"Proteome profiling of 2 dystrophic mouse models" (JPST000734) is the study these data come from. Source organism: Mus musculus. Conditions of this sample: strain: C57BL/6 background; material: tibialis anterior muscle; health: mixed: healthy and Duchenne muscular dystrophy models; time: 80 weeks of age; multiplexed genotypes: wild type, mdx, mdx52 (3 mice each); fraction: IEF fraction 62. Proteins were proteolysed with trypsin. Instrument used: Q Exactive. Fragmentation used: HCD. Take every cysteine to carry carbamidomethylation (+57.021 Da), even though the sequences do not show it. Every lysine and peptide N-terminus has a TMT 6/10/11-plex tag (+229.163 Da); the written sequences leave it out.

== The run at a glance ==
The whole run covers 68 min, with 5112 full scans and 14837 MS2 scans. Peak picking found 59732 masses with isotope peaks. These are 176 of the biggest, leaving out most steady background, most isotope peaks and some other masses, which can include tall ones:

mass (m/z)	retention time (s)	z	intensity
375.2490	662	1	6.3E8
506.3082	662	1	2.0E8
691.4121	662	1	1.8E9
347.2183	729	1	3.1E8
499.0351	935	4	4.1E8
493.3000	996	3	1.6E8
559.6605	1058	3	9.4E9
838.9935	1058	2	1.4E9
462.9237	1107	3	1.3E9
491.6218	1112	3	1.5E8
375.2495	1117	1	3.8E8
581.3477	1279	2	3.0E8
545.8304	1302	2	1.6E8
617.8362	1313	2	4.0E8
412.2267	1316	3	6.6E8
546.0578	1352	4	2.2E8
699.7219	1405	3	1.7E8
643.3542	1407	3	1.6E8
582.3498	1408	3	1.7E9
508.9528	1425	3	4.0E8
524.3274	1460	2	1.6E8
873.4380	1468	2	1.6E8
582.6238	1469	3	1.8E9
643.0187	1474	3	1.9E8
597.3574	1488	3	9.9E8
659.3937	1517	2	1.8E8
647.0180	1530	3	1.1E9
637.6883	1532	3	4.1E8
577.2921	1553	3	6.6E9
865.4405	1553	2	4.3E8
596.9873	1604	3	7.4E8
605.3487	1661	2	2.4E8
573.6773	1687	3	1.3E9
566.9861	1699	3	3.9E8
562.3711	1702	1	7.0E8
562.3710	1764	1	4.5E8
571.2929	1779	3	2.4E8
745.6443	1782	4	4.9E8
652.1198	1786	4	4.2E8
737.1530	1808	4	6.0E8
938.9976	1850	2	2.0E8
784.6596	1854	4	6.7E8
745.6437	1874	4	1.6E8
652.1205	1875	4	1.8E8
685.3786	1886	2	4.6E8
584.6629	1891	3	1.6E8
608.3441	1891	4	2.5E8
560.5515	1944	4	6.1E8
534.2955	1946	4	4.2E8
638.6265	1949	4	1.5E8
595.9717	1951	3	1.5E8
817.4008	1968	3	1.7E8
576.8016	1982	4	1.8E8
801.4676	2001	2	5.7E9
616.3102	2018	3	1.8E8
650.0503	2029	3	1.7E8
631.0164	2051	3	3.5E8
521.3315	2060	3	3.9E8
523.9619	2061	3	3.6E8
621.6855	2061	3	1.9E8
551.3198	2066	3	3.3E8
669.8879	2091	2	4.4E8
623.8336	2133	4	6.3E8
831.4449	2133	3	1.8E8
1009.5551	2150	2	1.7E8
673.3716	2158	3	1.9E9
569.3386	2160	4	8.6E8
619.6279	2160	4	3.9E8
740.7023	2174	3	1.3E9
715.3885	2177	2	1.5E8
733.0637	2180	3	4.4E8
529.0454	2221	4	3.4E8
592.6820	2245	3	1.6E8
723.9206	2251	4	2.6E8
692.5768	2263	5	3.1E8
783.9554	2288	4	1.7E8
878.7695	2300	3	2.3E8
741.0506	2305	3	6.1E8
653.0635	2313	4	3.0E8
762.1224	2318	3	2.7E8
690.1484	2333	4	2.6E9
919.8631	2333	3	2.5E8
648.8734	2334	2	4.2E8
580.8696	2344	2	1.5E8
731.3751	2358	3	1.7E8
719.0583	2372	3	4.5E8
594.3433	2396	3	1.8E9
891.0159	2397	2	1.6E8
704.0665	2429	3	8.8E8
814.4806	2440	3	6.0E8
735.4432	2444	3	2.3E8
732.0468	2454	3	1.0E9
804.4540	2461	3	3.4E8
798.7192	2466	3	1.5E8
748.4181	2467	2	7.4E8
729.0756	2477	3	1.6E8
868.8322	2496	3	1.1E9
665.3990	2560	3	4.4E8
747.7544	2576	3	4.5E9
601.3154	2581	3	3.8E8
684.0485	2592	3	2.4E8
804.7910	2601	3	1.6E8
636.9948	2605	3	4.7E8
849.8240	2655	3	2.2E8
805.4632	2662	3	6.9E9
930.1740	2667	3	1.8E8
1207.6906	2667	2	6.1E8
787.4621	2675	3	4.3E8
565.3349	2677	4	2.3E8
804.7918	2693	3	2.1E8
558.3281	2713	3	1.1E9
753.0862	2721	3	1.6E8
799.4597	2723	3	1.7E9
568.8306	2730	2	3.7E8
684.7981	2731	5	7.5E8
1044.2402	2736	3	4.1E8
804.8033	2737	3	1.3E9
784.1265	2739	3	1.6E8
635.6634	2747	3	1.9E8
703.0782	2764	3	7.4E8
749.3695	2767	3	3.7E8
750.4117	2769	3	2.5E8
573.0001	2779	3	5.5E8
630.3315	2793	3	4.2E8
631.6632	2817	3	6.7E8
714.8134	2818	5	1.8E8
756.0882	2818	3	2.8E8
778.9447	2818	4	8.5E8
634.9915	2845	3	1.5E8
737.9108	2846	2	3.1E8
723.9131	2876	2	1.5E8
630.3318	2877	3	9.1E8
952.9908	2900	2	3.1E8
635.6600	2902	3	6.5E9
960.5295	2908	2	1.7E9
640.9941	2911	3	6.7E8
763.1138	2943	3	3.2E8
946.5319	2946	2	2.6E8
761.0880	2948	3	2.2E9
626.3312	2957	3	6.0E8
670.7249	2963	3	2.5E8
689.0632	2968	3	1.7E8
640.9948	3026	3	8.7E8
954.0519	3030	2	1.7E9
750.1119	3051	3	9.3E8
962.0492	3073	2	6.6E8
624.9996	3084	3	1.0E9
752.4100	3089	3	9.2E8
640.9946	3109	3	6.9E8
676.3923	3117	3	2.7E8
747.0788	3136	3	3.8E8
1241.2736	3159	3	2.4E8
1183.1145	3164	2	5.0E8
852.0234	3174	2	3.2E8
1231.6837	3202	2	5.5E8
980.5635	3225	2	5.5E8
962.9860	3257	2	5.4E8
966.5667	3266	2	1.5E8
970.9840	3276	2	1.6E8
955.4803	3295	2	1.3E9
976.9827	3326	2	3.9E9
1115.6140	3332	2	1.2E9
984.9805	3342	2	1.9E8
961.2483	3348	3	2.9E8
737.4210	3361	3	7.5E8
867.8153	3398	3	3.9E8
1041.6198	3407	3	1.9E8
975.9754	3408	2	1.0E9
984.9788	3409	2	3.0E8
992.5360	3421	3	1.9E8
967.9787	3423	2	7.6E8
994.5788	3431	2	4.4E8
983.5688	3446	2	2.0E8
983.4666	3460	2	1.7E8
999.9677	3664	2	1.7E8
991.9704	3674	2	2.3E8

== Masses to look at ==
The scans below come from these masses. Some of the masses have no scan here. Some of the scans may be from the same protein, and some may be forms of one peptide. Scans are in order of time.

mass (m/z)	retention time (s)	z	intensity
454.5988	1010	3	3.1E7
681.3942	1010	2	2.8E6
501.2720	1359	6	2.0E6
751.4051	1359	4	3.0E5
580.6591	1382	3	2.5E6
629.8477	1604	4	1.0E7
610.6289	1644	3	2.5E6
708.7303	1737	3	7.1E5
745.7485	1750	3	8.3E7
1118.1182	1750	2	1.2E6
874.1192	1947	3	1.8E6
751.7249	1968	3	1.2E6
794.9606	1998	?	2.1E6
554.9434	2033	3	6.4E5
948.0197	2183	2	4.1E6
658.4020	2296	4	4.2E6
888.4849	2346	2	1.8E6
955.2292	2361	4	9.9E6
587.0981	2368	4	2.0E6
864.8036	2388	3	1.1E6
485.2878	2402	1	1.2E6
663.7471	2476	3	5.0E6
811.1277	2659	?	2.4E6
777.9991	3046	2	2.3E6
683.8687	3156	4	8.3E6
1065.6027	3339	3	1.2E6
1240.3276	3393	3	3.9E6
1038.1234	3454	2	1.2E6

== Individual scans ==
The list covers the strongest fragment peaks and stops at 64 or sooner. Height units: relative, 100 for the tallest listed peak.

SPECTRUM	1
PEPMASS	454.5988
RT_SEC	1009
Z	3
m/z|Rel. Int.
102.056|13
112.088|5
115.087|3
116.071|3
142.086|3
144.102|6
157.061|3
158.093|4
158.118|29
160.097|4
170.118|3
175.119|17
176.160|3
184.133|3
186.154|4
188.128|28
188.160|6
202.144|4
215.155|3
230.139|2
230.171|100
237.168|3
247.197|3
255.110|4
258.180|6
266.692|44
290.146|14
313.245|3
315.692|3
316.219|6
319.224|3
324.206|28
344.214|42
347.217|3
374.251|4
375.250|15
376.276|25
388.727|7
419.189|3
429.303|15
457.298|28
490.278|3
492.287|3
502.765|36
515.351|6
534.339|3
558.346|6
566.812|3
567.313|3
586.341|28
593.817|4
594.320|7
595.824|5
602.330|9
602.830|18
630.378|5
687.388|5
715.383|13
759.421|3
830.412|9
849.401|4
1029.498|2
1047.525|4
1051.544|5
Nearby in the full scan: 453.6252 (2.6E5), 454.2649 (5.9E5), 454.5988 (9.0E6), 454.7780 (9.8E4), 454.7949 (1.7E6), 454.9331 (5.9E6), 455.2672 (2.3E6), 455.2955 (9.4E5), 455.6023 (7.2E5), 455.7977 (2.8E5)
Explained peaks:
mz,ion
376.276,y1 +K
266.692,y2 2+ +R
324.206,y3 2+ +D
388.727,y4 2+ +E
344.214,b1 +N
457.298,b2 +I
586.341,b3 +E
715.383,b4 +E
830.412,b5 +D
515.351,y2-NH3
258.180,y2-NH3 2+
630.378,y3-NH3
315.692,y3-NH3 2+
759.421,y4-NH3
316.219,a1
429.303,a2
558.346,a3
687.388,a4
102.056,E immonium
112.088,R-NH3 immonium
230.171,intact tag
Possible sequences:
1. NIEEDRK 99%
Source protein: Cullin-1 (Cul1, Q9WTX6)

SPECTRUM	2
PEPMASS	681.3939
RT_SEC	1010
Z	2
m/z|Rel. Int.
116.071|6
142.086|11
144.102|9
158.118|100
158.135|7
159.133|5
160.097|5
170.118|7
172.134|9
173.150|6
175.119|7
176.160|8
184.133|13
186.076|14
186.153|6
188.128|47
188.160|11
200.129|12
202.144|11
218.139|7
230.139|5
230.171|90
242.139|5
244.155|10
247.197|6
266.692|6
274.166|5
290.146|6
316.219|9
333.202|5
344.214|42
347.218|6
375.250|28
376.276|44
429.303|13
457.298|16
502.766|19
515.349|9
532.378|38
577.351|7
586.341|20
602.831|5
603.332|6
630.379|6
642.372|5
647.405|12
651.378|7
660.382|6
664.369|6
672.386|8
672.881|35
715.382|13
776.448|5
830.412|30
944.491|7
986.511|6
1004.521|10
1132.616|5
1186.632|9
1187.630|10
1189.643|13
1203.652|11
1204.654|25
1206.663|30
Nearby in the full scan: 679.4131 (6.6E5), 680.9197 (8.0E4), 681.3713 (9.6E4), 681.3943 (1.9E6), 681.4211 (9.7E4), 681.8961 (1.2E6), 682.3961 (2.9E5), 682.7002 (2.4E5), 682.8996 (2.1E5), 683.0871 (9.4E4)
The same neutral mass as scan 1, in a different charge state and at about the same time. Shared peaks include scan 1's b1, b2, b3, b4, b5 and y1.
Explained peaks:
mz,ion
376.276,y1 +K
532.378,y2 +R
647.405,y3 +D
776.448,y4 +E
344.214,b1 +N
457.298,b2 +I
586.341,b3 +E
715.382,b4 +E
830.412,b5 +D
986.511,b6 +R
515.349,y2-NH3
630.379,y3-NH3
316.219,a1
429.303,a2
672.386,parent-H2O 2+
672.881,parent-NH3 2+
230.171,intact tag
Possible sequences:
1. NIEEDRK 99%
Source protein: Cullin-1 (Cul1, Q9WTX6)

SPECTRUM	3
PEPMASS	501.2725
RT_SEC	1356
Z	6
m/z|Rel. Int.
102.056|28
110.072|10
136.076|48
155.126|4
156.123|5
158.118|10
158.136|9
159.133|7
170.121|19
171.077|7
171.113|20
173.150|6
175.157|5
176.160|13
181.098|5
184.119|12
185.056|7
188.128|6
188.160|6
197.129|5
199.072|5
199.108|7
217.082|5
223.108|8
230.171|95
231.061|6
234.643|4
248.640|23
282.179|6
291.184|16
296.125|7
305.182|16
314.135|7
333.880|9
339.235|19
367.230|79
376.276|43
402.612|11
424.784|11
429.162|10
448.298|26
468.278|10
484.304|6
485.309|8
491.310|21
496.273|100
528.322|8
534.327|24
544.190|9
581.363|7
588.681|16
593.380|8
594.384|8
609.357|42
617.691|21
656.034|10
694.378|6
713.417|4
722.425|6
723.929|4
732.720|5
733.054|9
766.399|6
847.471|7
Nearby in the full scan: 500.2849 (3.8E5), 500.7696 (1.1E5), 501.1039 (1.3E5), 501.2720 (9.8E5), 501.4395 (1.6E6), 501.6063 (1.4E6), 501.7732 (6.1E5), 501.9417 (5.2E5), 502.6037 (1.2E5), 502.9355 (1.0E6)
Explained peaks:
mz,ion
376.276,y1 +K
424.784,y3 2+ +KD
402.612,y4 3+ +K
448.298,y5 3+ +H
534.327,y7 3+ +EE
588.681,y8 3+ +Y
617.691,y9 3+ +S
656.034,y10 3+ +D
694.378,y11 3+ +D
732.720,y12 3+ +D
766.399,y13 3+ +T
367.230,b1 +H
184.119,b1 2+
496.273,b2 +E
248.640,b2 2+
609.357,b3 +L
305.182,b3 2+
339.235,a1
468.278,a2
581.363,a3
171.113,internal PT-CO
181.098,internal PT-H2O
199.072,internal TD-H2O
199.108,internal PT
217.082,internal TD
231.061,internal DD
296.125,internal PTD-H2O
314.135,internal PTD
429.162,internal PTDD
544.190,internal PTDDD
102.056,E immonium
110.072,H immonium
136.076,Y immonium
230.171,intact tag
733.054,y12 3+ M+1
Possible sequences:
1. HELPTDDDSYEEHKKDK 99%
Source protein: E3 ubiquitin-protein ligase RNF181 (Rnf181, Q9CY62)

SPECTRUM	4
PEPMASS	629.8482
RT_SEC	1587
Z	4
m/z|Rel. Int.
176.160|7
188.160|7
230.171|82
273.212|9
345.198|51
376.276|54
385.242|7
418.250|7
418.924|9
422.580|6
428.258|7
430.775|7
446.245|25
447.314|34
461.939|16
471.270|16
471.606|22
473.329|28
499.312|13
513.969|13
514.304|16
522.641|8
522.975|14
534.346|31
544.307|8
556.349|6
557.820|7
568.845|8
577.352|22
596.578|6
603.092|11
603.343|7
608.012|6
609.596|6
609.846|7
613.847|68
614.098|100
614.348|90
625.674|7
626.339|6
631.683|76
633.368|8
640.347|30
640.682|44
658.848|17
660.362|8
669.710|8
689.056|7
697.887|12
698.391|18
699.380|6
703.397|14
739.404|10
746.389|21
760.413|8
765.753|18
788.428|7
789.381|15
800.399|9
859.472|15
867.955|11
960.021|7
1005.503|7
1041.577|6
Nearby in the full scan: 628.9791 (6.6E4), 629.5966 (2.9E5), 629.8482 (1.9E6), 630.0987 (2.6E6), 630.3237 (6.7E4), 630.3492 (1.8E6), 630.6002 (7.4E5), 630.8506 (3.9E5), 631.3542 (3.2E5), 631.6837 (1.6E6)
Explained peaks:
mz,ion
376.276,y1 +K
447.314,y2 +A
534.346,y3 +S
746.389,y5 +D(-h2o)D
859.472,y6 +L
345.198,b1 +D
446.245,b2 +T
640.347,b4 +PP
499.312,b5 2+ +K
385.242,b6 3+ +R
428.258,b7 3+ +E
471.270,b8 3+ +E
1041.577,y8-CH4SO
568.845,b6-NH3 2+
633.368,b7-NH3 2+
697.887,b8-NH3 2+
418.250,a2
613.847,parent-CH4SO 4+
230.171,intact tag
471.606,b8 3+ M+1
614.098,parent-CH4SO 4+ M+1
614.348,parent-CH4SO 4+ M+2
698.391,b8-NH3 2+ M+1
Possible sequences:
1. DTPPKREEM(ox)VLD(-h2o)DSAK 45%
2. DTPPKREEM(ox)VLDD(-h2o)SAK 45%
Source protein: Sarcoplasmic/endoplasmic reticulum calcium ATPase 1 (Atp2a1, Q8R429)

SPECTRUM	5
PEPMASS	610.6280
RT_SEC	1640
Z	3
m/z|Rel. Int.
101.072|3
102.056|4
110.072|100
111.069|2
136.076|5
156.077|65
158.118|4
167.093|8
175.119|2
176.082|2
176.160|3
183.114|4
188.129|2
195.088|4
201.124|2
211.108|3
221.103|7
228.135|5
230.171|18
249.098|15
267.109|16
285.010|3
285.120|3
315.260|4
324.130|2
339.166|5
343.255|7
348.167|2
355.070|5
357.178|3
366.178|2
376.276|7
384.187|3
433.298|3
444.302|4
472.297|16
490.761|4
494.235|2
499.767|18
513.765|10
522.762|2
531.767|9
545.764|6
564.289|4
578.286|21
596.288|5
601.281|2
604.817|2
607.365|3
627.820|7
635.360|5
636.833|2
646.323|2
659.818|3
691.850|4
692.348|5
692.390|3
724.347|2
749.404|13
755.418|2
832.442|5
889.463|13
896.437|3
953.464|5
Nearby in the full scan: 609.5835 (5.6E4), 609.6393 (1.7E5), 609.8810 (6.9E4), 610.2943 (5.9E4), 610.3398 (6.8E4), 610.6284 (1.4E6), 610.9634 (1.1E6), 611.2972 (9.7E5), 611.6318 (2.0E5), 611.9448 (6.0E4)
Explained peaks:
mz,ion
156.077,y1 +H
285.120,y2 +E
384.187,y3 +V
343.255,b1 +L
472.297,b2 +E
635.360,b3 +Y
692.390,b4 +G
749.404,b5 +G
896.437,b6 +M(ox)
953.464,b7 +G
545.764,b8 2+ +H
659.818,b10 2+ +EV
267.109,y2-H2O
366.178,y3-H2O
494.235,y4-H2O
832.442,b6-CH4SO
889.463,b7-CH4SO
601.281,b9-H2O 2+
315.260,a1
444.302,a2
607.365,a3
167.093,internal GH-CO
195.088,internal GH
228.135,internal VQ
324.130,internal GHE
339.166,internal EVQ-H2O
357.178,internal EVQ
101.072,Q immonium
102.056,E immonium
110.072,H immonium
136.076,Y immonium
230.171,intact tag
Possible sequences:
1. LEYGGM(ox)GHEVQVEH 99%
Source protein: Carboxymethylenebutenolidase homolog (Cmbl, Q8R1G2)

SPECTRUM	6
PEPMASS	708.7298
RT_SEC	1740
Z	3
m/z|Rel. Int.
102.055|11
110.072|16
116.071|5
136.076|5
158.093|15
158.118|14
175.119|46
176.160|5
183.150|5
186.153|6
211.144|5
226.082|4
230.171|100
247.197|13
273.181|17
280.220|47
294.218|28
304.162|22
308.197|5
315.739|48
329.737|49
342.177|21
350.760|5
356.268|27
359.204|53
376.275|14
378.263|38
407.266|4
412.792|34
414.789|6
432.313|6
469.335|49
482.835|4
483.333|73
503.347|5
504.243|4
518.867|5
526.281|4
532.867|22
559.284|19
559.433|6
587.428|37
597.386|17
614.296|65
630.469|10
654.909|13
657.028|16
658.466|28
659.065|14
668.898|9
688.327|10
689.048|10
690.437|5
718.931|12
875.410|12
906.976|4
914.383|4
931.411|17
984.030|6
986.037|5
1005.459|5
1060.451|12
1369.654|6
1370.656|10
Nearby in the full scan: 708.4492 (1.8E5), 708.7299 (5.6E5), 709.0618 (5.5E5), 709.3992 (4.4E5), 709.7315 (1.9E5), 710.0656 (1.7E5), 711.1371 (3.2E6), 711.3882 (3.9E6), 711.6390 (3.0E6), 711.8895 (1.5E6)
Explained peaks:
mz,ion
175.119,y1 +R
359.204,y3 +PS
559.284,y5 +AE
688.327,y6 +E
931.411,y8 +NE
1060.451,y9 +E
1369.654,y12 +PLV
587.428,b1 +K
294.218,b1 2+
658.466,b2 +A
329.737,b2 2+
378.263,b3 2+ +P
483.333,b5 2+ +PL
532.867,b6 2+ +V
597.386,b7 2+ +E
718.931,b9 2+ +NE
158.093,y1-NH3
342.177,y3-NH3
914.383,y8-NH3
559.433,a1
630.469,a2
183.150,internal PL-CO
211.144,internal PL
308.197,internal PPL
407.266,internal PPLV
102.055,E immonium
230.171,intact tag
Possible sequences:
1. KAPPLVENEEAEPSR 99%
Source protein: PDZ domain-containing protein GIPC1 (Gipc1, Q9Z0G0)

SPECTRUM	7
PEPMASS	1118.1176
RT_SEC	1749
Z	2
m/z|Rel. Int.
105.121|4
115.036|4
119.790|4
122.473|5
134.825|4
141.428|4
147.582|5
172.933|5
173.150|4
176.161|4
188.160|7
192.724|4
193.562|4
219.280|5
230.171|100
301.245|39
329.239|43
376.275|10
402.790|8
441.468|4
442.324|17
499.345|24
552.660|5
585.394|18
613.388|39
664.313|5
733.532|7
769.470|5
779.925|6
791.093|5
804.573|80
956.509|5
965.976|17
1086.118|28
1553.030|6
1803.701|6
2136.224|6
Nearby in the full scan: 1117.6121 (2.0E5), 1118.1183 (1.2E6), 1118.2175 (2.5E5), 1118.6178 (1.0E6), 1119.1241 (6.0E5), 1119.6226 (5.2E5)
Explained peaks:
mz,ion
376.275,y1 +K
733.532,y2 +K
804.573,y3 +A
329.239,b1 +V
442.324,b2 +L
499.345,b3 +G
613.388,b4 +N
301.245,a1
585.394,a4
1086.118,parent-CH4SO 2+
230.171,intact tag
Possible sequences:
1. VLGNPSNEEM(ox)N(deam)AKK 90%
Source protein: Myosin light chain 1/3, skeletal muscle isoform (Myl1, P05977)

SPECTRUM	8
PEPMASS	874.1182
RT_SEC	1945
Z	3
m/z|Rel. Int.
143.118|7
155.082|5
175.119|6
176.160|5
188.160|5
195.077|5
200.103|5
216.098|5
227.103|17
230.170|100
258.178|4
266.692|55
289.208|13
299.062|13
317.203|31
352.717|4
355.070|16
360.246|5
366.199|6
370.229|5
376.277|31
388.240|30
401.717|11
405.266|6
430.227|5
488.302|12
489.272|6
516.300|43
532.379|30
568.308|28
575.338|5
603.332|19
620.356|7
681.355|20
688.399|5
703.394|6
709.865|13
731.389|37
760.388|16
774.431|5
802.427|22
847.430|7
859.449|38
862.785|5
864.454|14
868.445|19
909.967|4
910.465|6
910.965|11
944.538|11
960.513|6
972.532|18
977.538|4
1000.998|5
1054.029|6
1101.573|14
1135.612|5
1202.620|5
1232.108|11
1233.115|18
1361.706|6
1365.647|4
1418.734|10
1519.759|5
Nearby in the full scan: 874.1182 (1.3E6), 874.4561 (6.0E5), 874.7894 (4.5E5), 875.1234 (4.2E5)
Explained peaks:
mz,ion
376.277,y1 +K
532.379,y2 +R
266.692,y2 2+
352.717,y4 2+ +GD
864.454,y5 +C
977.538,y6 +L
489.272,y6 2+
1135.612,y8 +SA
568.308,y8 2+
1361.706,y10 +PE
681.355,y10 2+
1418.734,y11 +G
709.865,y11 2+
760.388,y12 2+ +T
909.967,y15 2+ +GLE
317.203,b1 +S
388.240,b2 +A
516.300,b3 +Q
603.332,b4 +S
731.389,b5 +Q
802.427,b6 +A
859.449,b7 +G
972.532,b8 +L
1101.573,b9 +E
1202.620,b10 +T
258.178,y2-NH3 2+
847.430,y5-NH3
960.513,y6-NH3
1000.998,y17-NH3 2+
370.229,b2-H2O
289.208,a1
360.246,a2
488.302,a3
575.338,a4
703.394,a5
774.431,a6
944.538,a8
868.445,parent-NH3 3+
155.082,internal GP
200.103,internal AQ
216.098,internal QS
227.103,internal PE
230.170,intact tag
910.465,y15 2+ M+1
910.965,y15 2+ M+2
Possible sequences:
1. SAQSQAGLETGPESALCGDRK 99%
Source protein: Consortin (Cnst, Q8CBC4)

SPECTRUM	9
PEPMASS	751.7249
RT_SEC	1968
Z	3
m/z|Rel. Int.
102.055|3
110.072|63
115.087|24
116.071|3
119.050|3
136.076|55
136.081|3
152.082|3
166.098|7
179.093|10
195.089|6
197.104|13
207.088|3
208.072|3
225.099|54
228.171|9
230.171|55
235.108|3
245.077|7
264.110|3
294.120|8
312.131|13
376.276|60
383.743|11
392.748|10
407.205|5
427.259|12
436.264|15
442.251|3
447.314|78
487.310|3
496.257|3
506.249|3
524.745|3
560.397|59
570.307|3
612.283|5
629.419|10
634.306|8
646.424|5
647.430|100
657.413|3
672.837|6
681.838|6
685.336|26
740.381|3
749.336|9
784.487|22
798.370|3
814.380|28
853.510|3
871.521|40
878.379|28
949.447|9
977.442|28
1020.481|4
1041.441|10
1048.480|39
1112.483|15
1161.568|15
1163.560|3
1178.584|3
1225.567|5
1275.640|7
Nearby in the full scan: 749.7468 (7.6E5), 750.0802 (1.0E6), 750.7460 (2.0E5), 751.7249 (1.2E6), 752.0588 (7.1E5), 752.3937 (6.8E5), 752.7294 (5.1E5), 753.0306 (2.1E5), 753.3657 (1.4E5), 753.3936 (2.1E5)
Explained peaks:
mz,ion
376.276,y1 +K
447.314,y2 +A
560.397,y3 +L
647.430,y4 +S
784.487,y5 +H
392.748,y5 2+
871.521,y6 +S
436.264,y6 2+
506.249,b2 +M(ox)E
634.306,b3 +Q
749.336,b4 +D
878.379,b5 +E
1041.441,b6 +Y
1112.483,b7 +A
1225.567,b8 +L
629.419,y4-H2O
383.743,y5-H2O 2+
853.510,y6-H2O
427.259,y6-H2O 2+
442.251,b2-CH4SO
570.307,b3-CH4SO
685.336,b4-CH4SO
814.380,b5-CH4SO
977.442,b6-CH4SO
1048.480,b7-CH4SO
1161.568,b8-CH4SO
197.104,internal SH-CO
207.088,internal SH-H2O
225.099,internal SH
235.108,internal YA
245.077,internal DE
294.120,internal SHS-H2O
312.131,internal SHS
102.055,E immonium
110.072,H immonium
136.076,Y immonium
230.171,intact tag
Possible sequences:
1. M(ox)EQDEYALRSHSLAK selected as M+1 90%
Source protein: Trifunctional enzyme subunit beta, mitochondrial (Hadhb, Q99JY0)

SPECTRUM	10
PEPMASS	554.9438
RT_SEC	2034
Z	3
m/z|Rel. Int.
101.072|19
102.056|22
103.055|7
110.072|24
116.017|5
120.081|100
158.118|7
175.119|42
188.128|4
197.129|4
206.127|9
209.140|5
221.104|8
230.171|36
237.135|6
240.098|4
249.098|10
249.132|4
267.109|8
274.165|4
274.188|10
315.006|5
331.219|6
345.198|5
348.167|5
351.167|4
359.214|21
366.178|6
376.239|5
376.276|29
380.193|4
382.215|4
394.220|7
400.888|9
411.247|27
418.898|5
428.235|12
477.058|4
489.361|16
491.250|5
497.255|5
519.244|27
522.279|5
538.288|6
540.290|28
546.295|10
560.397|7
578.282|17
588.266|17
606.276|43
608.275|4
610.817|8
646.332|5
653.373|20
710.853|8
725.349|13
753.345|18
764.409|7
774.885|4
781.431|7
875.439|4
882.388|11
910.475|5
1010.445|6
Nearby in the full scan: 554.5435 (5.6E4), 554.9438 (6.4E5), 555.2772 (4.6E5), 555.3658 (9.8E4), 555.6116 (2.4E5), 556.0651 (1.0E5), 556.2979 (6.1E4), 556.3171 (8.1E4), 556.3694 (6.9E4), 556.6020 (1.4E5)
Explained peaks:
mz,ion
175.119,y1 +R
274.188,y2 +V
411.247,y3 +H
206.127,y3 2+
540.290,y4 +E
653.373,y5 +L
781.431,y6 +Q
910.475,y7 +E
359.214,b1 +E
519.244,b2 +C
606.276,b3 +S
753.345,b4 +F
882.388,b5 +E
1010.445,b6 +Q
394.220,y3-NH3
522.279,y4-H2O
764.409,y6-NH3
382.215,y6-H2O 2+
588.266,b3-H2O
331.219,a1
491.250,a2
578.282,a3
725.349,a4
209.140,internal HV-CO
237.135,internal HV
249.098,internal EH-H2O
267.109,internal EH
348.167,internal EHV-H2O
366.178,internal EHV
380.193,internal LEH
101.072,Q immonium
102.056,E immonium
110.072,H immonium
120.081,F immonium
230.171,intact tag
Possible sequences:
1. ECSFEQLEHVR 99%
Source protein: Coiled-coil domain-containing protein 28B (Ccdc28b, Q8CEG5)

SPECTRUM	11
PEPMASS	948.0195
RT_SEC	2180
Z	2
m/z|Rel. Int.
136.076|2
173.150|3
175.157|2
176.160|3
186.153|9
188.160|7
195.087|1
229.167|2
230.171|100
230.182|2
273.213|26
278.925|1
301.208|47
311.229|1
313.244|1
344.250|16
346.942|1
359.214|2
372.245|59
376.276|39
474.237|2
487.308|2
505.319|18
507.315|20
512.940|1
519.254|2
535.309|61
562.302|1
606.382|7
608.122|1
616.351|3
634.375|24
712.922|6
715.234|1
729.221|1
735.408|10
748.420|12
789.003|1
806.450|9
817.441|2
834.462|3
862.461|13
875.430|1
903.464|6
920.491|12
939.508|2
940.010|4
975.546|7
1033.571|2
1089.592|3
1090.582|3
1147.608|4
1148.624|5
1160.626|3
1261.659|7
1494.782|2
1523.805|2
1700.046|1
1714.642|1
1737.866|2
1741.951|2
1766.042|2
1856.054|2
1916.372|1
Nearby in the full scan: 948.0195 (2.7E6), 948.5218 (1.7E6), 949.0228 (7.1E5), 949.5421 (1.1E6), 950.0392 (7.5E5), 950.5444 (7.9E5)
Explained peaks:
mz,ion
376.276,y1 +K
505.319,y2 +E
735.408,y4 +TE
806.450,y5 +A
920.491,y6 +N
1033.571,y7 +L
1147.608,y8 +N
1523.805,y11 +YVN
301.208,b1 +A
372.245,b2 +A
535.309,b3 +Y
634.375,b4 +V
748.420,b5 +N
862.461,b6 +N
975.546,b7 +L
1089.592,b8 +N
1160.626,b9 +A
487.308,y2-H2O
616.351,y3-H2O
903.464,y6-NH3
273.213,a1
344.250,a2
507.315,a3
606.382,a4
834.462,a6
939.508,parent-NH3 2+
136.076,Y immonium
230.171,intact tag
940.010,parent-NH3 2+ M+1
Possible sequences:
1. AAYVNNLNATEEK 99%
Source protein: Superoxide dismutase [Mn], mitochondrial (Sod2, P09671)

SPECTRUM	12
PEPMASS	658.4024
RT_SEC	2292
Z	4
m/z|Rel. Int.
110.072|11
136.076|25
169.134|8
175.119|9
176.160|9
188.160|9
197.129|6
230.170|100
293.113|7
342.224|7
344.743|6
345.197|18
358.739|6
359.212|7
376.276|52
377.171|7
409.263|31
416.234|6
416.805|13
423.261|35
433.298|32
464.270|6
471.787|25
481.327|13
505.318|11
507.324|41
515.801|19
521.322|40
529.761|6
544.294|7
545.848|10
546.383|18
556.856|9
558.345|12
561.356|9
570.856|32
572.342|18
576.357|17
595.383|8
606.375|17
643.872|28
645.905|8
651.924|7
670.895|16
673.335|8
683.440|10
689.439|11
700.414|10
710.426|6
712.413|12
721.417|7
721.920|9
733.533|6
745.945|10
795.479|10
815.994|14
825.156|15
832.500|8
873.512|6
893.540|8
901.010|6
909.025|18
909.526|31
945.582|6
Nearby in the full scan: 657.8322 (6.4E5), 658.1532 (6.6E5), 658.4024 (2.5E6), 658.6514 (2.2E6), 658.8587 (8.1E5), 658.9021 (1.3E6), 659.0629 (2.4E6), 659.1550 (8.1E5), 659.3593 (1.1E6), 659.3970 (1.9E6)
Explained peaks:
mz,ion
376.276,y1 +K
733.533,y2 +K
416.805,y3 2+ +V
481.327,y4 2+ +E
545.848,y5 2+ +E
595.383,y6 2+ +V
645.905,y7 2+ +T
710.426,y8 2+ +E
745.945,y9 2+ +A
795.479,y10 2+ +V
893.540,y12 2+ +PV
359.212,b1 +E
358.739,b2 2+ +K
423.261,b3 2+ +E
471.787,b4 2+ +P
521.322,b5 2+ +V
570.856,b6 2+ +V
606.375,b7 2+ +A
670.895,b8 2+ +E
721.417,b9 2+ +T
712.413,b9-H2O 2+
230.170,intact tag
721.920,b9 2+ M+1
Possible sequences:
1. EKEPVVAETVEEVKK 99%
Source protein: Large ribosomal subunit protein mL50 (Mrpl50, Q8VDT9)

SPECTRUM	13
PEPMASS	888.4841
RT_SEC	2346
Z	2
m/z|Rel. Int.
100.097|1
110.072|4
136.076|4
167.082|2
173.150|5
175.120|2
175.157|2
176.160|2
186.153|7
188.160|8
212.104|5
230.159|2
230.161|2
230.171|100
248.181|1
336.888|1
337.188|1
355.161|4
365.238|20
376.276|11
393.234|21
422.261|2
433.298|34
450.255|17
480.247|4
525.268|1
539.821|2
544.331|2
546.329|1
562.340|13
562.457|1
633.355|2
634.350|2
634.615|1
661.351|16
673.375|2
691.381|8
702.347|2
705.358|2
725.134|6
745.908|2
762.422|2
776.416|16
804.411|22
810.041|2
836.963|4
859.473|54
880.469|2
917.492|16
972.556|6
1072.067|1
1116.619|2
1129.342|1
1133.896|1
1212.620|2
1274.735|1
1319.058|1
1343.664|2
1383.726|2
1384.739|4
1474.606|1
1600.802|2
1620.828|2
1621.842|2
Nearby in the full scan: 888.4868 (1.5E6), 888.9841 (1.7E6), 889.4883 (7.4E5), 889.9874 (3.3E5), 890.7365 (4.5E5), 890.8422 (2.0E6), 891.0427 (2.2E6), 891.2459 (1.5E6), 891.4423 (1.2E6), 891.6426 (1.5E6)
Explained peaks:
mz,ion
376.276,y1 +K
433.298,y2 +G
562.340,y3 +E
691.381,y4 +E
762.422,y5 +A
859.473,y6 +P
972.556,y7 +L
1383.726,y11
393.234,b1 +Y
450.255,b2 +G
661.351,b4 +PN
804.411,b5 +E(me)
917.492,b6 +L
1343.664,b10
544.331,y3-H2O
673.375,y4-H2O
365.238,a1
422.261,a2
633.355,a4
776.416,a5
212.104,internal PN
355.161,internal PNE(me)
136.076,Y immonium
230.171,intact tag
Possible sequences:
1. YGPNE(me)LPAEEGK 90%
Source protein: Sarcoplasmic/endoplasmic reticulum calcium ATPase 1 (Atp2a1, Q8R429)

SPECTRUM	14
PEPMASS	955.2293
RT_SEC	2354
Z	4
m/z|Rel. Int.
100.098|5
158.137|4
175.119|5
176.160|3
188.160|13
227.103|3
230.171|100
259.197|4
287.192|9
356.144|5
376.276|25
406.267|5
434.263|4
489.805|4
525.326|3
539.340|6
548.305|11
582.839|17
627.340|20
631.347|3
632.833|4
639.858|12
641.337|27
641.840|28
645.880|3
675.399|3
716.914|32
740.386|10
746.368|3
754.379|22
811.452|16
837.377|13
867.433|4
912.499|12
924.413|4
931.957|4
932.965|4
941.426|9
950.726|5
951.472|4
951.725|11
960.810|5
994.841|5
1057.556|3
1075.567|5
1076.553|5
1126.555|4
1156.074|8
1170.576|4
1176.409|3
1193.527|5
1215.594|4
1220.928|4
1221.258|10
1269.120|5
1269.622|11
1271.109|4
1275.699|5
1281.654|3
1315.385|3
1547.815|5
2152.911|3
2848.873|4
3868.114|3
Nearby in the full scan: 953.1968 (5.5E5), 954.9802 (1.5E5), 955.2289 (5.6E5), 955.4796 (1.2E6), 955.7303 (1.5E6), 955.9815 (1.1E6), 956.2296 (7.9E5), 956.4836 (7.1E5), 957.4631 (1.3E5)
Explained peaks:
mz,ion
376.276,y1 +K
539.340,y2 +Y
811.452,y5 +GNT
912.499,y6 +T
1075.567,y7 +Y
716.914,y8 2+ +K
1156.074,y15 2+
1269.120,y17 2+ +PE
287.192,b1 +G
434.263,b2 +F
548.305,b3 +N
837.377,b5 +CE
924.413,b6 +S
641.337,b7 2+ +K
754.379,b9 2+ +PE
867.433,b11 2+ +PE
931.957,b12 2+ +E
1057.556,y7-H2O
259.197,a1
406.267,a2
950.726,parent-H2O 4+
356.144,internal EPE
230.171,intact tag
641.840,b7 2+ M+1
1269.622,y17 2+ M+1
Possible sequences:
1. GFNCESKPEPEETCFDKYTGNTYK 99%
Source protein: Fibronectin (Fn1, P11276)

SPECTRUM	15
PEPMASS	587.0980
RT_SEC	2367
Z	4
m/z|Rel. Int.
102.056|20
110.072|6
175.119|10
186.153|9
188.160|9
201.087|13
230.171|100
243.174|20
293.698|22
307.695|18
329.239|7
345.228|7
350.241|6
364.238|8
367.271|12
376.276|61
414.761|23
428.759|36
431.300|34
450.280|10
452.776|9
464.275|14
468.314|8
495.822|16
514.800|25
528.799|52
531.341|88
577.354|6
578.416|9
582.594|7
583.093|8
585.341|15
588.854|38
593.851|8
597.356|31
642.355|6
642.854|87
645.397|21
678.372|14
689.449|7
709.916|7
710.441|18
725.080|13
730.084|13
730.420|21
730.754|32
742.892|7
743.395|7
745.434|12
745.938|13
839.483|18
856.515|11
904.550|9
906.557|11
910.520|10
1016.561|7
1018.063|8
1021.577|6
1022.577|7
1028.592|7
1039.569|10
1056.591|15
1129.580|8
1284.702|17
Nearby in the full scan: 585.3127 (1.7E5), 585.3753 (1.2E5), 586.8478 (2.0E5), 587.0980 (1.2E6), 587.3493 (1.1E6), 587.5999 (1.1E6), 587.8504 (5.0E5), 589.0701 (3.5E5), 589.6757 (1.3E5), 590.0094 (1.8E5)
Explained peaks:
mz,ion
376.276,y1 +K
367.271,y2 2+ +K
431.300,y3 2+ +Q
495.822,y4 2+ +E
531.341,y5 2+ +A
588.854,y6 2+ +D
645.397,y7 2+ +L
709.916,y8 2+ +E
745.434,y9 2+ +A
329.239,b1 +V
243.174,b2 2+ +R
307.695,b3 2+ +E
364.238,b4 2+ +L
856.515,b5 +E
428.759,b5 2+
464.275,b6 2+ +A
1056.591,b7 +E
528.799,b7 2+
585.341,b8 2+ +L
1284.702,b9 +D
642.854,b9 2+
678.372,b10 2+ +A
742.892,b11 2+ +E
468.314,b2-NH3
597.356,b3-NH3
710.441,b4-NH3
839.483,b5-NH3
910.520,b6-NH3
1039.569,b7-NH3
1028.592,a7
582.594,parent-H2O 4+
201.087,internal EA
102.056,E immonium
230.171,intact tag
743.395,b11 2+ M+1
745.938,y9 2+ M+1
Possible sequences:
1. VRELEAELDAEQKK 99%
Source protein: Myosin-7B (Myh7b, A2AQP0)

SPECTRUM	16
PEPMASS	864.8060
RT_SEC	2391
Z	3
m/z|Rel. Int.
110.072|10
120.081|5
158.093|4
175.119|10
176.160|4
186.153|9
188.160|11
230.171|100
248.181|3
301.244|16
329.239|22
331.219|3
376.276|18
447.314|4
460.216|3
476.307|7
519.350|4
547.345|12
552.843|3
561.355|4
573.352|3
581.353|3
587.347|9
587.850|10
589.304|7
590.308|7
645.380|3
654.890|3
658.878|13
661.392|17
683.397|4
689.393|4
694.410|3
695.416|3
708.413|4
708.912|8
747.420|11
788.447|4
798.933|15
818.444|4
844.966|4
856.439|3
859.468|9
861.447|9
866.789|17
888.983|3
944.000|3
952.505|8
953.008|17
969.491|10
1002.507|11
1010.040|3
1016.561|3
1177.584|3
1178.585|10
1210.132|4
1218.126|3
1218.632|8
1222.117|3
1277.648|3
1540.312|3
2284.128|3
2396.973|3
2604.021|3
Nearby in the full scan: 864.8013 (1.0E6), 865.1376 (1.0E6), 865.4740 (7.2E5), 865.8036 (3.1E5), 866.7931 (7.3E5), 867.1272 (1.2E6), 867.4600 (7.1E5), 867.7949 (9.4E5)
Explained peaks:
mz,ion
175.119,y1 +R
689.393,y6
818.444,y7 +E
1177.584,y11
888.983,y14 2+ +KE(me)V
331.219,b1 +T
589.304,b3 +EE
587.347,b6 2+ +LNK
658.878,b7 2+ +E(me)
708.413,b8 2+ +V
952.505,b13 2+
158.093,y1-NH3
460.216,y4-NH3
944.000,b13-NH3 2+
230.171,intact tag
587.850,b6 2+ M+1
953.008,b13 2+ M+1
Possible sequences:
1. TEELNKE(me)VASNSELVQSSR 40%
Source protein: Keratin, type I cytoskeletal 16 (KRT16, P08779, Homo sapiens) (or a close relative), a common contaminant, if the peptide is right

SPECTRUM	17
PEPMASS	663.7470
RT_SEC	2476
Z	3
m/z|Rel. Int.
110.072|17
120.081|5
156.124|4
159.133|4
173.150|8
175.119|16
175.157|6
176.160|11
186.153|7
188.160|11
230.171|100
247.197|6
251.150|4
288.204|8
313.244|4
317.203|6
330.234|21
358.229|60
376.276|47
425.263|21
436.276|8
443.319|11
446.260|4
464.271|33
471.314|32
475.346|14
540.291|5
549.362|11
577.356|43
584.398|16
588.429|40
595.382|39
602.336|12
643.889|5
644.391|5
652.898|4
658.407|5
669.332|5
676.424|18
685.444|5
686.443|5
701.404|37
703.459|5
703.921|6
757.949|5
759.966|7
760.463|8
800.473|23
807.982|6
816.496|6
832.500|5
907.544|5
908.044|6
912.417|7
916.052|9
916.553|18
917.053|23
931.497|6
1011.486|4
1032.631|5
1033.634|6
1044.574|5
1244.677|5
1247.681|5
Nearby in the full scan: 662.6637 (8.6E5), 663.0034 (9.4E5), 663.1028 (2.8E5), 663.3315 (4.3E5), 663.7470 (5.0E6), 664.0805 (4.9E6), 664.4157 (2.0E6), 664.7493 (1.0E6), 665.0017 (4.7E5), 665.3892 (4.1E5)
Explained peaks:
mz,ion
376.276,y1 +K
475.346,y2 +V
588.429,y3 +L
703.459,y4 +D
832.500,y5 +E
595.382,y6 2+ +K
652.898,y7 2+ +D
759.966,y9 2+ +IT
358.229,b1 +Q
471.314,b2 +I
584.398,b3 +I
685.444,b4 +T
800.473,b5 +D
643.889,b7 2+ +KE
701.404,b8 2+ +D
757.949,b9 2+ +L
330.234,a1
443.319,a2
602.336,internal DKE
230.171,intact tag
644.391,b7 2+ M+1
760.463,y9 2+ M+1
Possible sequences:
1. QIITDKEDLVK 99%
Source protein: Vacuolar protein sorting-associated protein 37A (Vps37a, Q8CHS8)

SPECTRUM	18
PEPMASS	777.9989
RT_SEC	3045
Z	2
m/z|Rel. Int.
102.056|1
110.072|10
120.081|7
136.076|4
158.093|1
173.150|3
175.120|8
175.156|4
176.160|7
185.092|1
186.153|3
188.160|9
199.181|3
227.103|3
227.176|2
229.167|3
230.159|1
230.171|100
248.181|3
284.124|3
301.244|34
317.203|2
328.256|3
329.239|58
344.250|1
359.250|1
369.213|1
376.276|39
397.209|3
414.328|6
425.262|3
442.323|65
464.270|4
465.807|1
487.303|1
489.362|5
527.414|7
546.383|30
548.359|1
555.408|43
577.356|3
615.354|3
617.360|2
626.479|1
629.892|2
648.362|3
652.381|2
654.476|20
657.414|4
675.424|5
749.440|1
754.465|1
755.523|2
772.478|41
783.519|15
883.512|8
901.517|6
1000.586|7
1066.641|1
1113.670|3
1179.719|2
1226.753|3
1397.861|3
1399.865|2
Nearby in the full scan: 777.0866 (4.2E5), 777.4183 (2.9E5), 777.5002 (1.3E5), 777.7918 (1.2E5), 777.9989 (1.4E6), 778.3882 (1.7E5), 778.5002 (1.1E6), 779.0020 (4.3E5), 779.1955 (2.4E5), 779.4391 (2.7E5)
Explained peaks:
mz,ion
376.276,y1 +K
489.362,y2 +I
546.383,y3 +G
675.424,y4 +E
772.478,y5 +P
901.517,y6 +E
1000.586,y7 +V
1113.670,y8 +I
1226.753,y9 +L
329.239,b1 +V
442.323,b2 +L
555.408,b3 +I
654.476,b4 +V
783.519,b5 +E
1066.641,b8 +PEG
1179.719,b9 +I
359.250,y1-NH3
657.414,y4-H2O
754.465,y5-H2O
883.512,y6-H2O
301.244,a1
414.328,a2
527.414,a3
626.479,a4
755.523,a5
199.181,internal LI-CO
227.103,internal EP
227.176,internal LI
284.124,internal PEG
397.209,internal PEGI
102.056,E immonium
230.171,intact tag
Possible sequences:
1. VLIVEPEGIK 99%
Source protein: Murinoglobulin-1 (Mug1, P28665) (or a close relative)

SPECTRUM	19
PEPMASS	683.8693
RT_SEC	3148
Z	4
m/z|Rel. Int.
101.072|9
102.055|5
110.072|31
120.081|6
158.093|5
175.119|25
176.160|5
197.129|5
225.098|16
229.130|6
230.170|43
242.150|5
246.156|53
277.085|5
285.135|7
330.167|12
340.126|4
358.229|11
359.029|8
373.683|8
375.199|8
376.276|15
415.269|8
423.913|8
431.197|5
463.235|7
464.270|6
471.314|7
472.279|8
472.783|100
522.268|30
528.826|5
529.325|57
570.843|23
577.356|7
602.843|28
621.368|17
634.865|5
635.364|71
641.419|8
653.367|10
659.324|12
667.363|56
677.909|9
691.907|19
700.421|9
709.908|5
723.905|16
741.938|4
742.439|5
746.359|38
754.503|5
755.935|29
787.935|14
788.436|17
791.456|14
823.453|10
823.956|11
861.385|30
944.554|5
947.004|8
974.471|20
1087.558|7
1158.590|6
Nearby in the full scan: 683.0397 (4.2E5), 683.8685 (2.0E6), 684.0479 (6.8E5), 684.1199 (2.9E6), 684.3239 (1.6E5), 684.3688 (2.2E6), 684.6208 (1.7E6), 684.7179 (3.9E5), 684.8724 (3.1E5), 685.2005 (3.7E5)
Explained peaks:
mz,ion
175.119,y1 +R
246.156,y2 +A
375.199,y3 +E
522.268,y4 +F
659.324,y5 +H
330.167,y5 2+
746.359,y6 +S
373.683,y6 2+
861.385,y7 +D
431.197,y7 2+
974.471,y8 +I
1087.558,y9 +L
1158.590,y10 +A
358.229,b1 +Q
415.269,b3 2+ +NK
944.554,b4 +D
472.783,b4 2+
529.325,b5 2+ +L
602.843,b6 2+ +M(ox)
667.363,b7 2+ +E
723.905,b8 2+ +L
787.935,b9 2+ +Q
823.453,b10 2+ +A
158.093,y1-NH3
229.130,y2-NH3
464.270,b4-NH3 2+
225.098,internal SH
242.150,internal LQ
277.085,internal M(ox)E
285.135,internal HF
340.126,internal DSH
700.421,internal NKDL
101.072,Q immonium
102.055,E immonium
110.072,H immonium
120.081,F immonium
230.170,intact tag
788.436,b9 2+ M+1
823.956,b10 2+ M+1
Possible sequences:
1. QNKDLM(ox)ELQALIDSHFEAR 99%
Source protein: Troponin T, fast skeletal muscle (Tnnt3, Q9QZ47)

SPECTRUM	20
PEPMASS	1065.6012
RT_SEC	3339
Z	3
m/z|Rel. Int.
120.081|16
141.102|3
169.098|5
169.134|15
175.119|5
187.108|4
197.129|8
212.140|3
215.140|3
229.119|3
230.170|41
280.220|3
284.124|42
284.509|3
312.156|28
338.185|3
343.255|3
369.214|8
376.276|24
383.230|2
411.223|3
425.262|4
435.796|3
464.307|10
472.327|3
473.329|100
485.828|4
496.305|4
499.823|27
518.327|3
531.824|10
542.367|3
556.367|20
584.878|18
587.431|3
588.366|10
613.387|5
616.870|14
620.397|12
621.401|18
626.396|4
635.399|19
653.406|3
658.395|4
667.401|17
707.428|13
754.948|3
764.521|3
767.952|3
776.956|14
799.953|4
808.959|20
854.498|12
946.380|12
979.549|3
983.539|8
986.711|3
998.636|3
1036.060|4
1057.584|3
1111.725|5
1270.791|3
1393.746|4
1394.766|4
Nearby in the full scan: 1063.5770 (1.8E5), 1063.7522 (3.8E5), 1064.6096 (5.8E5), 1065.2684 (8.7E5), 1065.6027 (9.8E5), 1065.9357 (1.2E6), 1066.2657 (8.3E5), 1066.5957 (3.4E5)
Explained peaks:
mz,ion
376.276,y1 +K
473.329,y2 +P
620.397,y3 +F
707.428,y4 +S
854.498,y5 +F
983.539,y6 +E
1393.746,y10
587.431,b1 +K
496.305,b5 2+
531.824,b6 2+ +A
588.366,b7 2+ +L
667.401,b9 2+ +GT
808.959,b12 2+ +PAD
998.636,b6-CH4SO
1111.725,b7-CH4SO
658.395,b9-H2O 2+
799.953,b12-H2O 2+
141.102,internal PA-CO
169.098,internal PA
169.134,internal PV-CO
197.129,internal PV
229.119,internal DL
284.124,internal PAD
312.156,internal PVD
369.214,internal LGTP
411.223,internal PVDV
120.081,F immonium
230.170,intact tag
621.401,y3 M+1
Possible sequences:
1. KM(ox)VTGALGTPADLAPVDVEFSFPK selected as M+1 99%
Source protein: Periaxin (Prx, O55103)

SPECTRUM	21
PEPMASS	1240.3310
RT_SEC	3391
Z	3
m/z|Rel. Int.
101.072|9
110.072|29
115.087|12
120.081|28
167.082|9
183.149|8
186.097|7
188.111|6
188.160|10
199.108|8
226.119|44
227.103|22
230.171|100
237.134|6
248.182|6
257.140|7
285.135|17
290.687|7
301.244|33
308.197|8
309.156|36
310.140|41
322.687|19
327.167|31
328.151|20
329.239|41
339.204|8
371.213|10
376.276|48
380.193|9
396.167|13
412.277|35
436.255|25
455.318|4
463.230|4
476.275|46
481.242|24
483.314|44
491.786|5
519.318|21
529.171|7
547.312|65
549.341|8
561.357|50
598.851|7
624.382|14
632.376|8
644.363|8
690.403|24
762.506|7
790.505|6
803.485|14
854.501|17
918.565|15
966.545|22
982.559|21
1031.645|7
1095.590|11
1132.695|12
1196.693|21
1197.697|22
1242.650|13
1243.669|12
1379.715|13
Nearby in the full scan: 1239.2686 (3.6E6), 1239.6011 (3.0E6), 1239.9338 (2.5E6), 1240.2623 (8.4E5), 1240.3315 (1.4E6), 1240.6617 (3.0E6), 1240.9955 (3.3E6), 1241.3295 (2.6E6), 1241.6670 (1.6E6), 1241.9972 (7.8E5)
Explained peaks:
mz,ion
376.276,y1 +K
561.357,y3 +GQ
690.403,y4 +E
803.485,y5 +I
966.545,y6 +Y
1095.590,y7 +E
1242.650,y8 +F
1379.715,y9 +H
329.239,b1 +V
476.275,b2 +M(ox)
547.312,b3 +A
644.363,b4 +P
854.501,b6 +PL
982.559,b7 +Q
1196.693,b9 +IT
412.277,b2-CH4SO
483.314,b3-CH4SO
790.505,b6-CH4SO
918.565,b7-CH4SO
1031.645,b8-CH4SO
1132.695,b9-CH4SO
301.244,a1
519.318,a3
199.108,internal TP
226.119,internal PQ
237.134,internal VH
257.140,internal HF-CO
285.135,internal HF
308.197,internal PPL
309.156,internal TPQ-H2O
327.167,internal TPQ
339.204,internal PLQ
436.255,internal PPLQ
549.341,internal PPLQI
101.072,Q immonium
110.072,H immonium
120.081,F immonium
230.171,intact tag
1197.697,b9 M+1
Possible sequences:
1. VM(ox)APPLQITPQTATVAFDNVHFEYIEGQK 99%
Source protein: Iron-sulfur clusters transporter ABCB7, mitochondrial (Abcb7, Q61102)

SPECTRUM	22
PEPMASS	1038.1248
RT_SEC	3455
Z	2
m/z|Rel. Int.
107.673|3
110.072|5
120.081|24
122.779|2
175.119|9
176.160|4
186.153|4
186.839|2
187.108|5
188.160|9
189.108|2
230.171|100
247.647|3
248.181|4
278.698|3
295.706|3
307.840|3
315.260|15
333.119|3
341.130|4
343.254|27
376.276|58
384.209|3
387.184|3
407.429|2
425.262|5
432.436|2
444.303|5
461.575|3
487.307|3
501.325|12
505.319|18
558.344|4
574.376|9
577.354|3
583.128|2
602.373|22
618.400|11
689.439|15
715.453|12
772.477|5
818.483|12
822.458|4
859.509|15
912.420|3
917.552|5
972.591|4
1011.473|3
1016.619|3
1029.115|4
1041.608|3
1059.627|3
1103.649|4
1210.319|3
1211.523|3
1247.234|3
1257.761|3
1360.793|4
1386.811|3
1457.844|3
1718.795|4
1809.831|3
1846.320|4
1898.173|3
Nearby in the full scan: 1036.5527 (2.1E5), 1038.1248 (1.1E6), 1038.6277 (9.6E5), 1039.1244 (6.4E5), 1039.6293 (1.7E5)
Explained peaks:
mz,ion
376.276,y1 +K
505.319,y2 +E
618.400,y3 +I
689.439,y4 +A
818.483,y5 +E
917.552,y6 +V
1016.619,y7 +V
1103.649,y8 +S
1360.793,y11 +GSL
343.254,b1 +L
444.303,b2 +T
501.325,b3 +G
602.373,b4 +T
715.453,b5 +L
772.477,b6 +G
859.509,b7 +S
972.591,b8 +L
1059.627,b9 +S
1257.761,b11 +VV
1386.811,b12 +E
1457.844,b13 +A
487.307,y2-H2O
1041.608,b9-H2O
315.260,a1
574.376,a4
1029.115,parent-H2O 2+
187.108,internal SV
230.171,intact tag
Possible sequences:
1. LTGTLGSLSVVEAIEK 99%
Source protein: Microtubule-actin cross-linking factor 1, isoforms 1/2/3/4 (Macf1, Q9QXZ0)

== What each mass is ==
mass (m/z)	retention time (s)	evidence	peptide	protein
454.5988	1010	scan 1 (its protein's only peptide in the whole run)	NIEEDRK	Cul1 (rests on one peptide)
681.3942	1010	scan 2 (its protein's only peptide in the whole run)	NIEEDRK	Cul1 (rests on one peptide)
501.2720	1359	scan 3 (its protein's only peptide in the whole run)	HELPTDDDSYEEHKKDK	Rnf181 (rests on one peptide)
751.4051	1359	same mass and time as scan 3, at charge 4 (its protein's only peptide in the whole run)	HELPTDDDSYEEHKKDK	Rnf181 (rests on one peptide)
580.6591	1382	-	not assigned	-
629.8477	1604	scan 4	DTPPKREEM(ox)VLD(-h2o)DSAK (site uncertain)	Atp2a1
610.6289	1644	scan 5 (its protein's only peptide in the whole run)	LEYGGM(ox)GHEVQVEH	Cmbl (rests on one peptide)
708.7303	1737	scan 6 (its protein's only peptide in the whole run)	KAPPLVENEEAEPSR	Gipc1 (rests on one peptide)
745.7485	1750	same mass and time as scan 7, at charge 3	VLGNPSNEEM(ox)N(deam)AKK	Myl1
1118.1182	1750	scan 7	VLGNPSNEEM(ox)N(deam)AKK	Myl1
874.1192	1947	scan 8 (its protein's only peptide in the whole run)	SAQSQAGLETGPESALCGDRK	Cnst (rests on one peptide)
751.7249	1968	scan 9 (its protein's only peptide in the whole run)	M(ox)EQDEYALRSHSLAK selected as M+1	Hadhb (rests on one peptide)
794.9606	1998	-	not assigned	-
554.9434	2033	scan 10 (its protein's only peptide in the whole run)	ECSFEQLEHVR	Ccdc28b (rests on one peptide)
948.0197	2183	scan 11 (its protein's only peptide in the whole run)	AAYVNNLNATEEK	Sod2 (rests on one peptide)
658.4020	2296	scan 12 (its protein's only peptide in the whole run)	EKEPVVAETVEEVKK	Mrpl50 (rests on one peptide)
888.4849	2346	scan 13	YGPNE(me)LPAEEGK	Atp2a1
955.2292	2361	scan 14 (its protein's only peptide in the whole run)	GFNCESKPEPEETCFDKYTGNTYK	Fn1 (rests on one peptide)
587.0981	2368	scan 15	VRELEAELDAEQKK	Myh7b
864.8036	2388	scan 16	TEELNKE(me)VASNSELVQSSR (only a guess)	KRT16 of Homo sapiens (or a close relative), a contaminant, if the peptide is right
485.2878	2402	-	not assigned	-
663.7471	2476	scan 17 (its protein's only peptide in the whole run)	QIITDKEDLVK	Vps37a (rests on one peptide)
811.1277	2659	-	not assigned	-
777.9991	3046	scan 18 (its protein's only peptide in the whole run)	VLIVEPEGIK	Mug1 (or a close relative) (rests on one peptide)
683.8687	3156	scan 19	QNKDLM(ox)ELQALIDSHFEAR	Tnnt3
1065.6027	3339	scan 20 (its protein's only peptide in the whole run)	KM(ox)VTGALGTPADLAPVDVEFSFPK selected as M+1	Prx (rests on one peptide)
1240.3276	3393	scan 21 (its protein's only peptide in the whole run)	VM(ox)APPLQITPQTATVAFDNVHFEYIEGQK	Abcb7 (rests on one peptide)
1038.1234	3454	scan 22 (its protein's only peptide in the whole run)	LTGTLGSLSVVEAIEK	Macf1 (rests on one peptide)

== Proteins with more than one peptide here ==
- Scans 4 and 13: 2 peptides of Sarcoplasmic/endoplasmic reticulum calcium ATPase 1 (Atp2a1, Q8R429). These scans cover residues 36-47 and 568-583 of its 994 residues.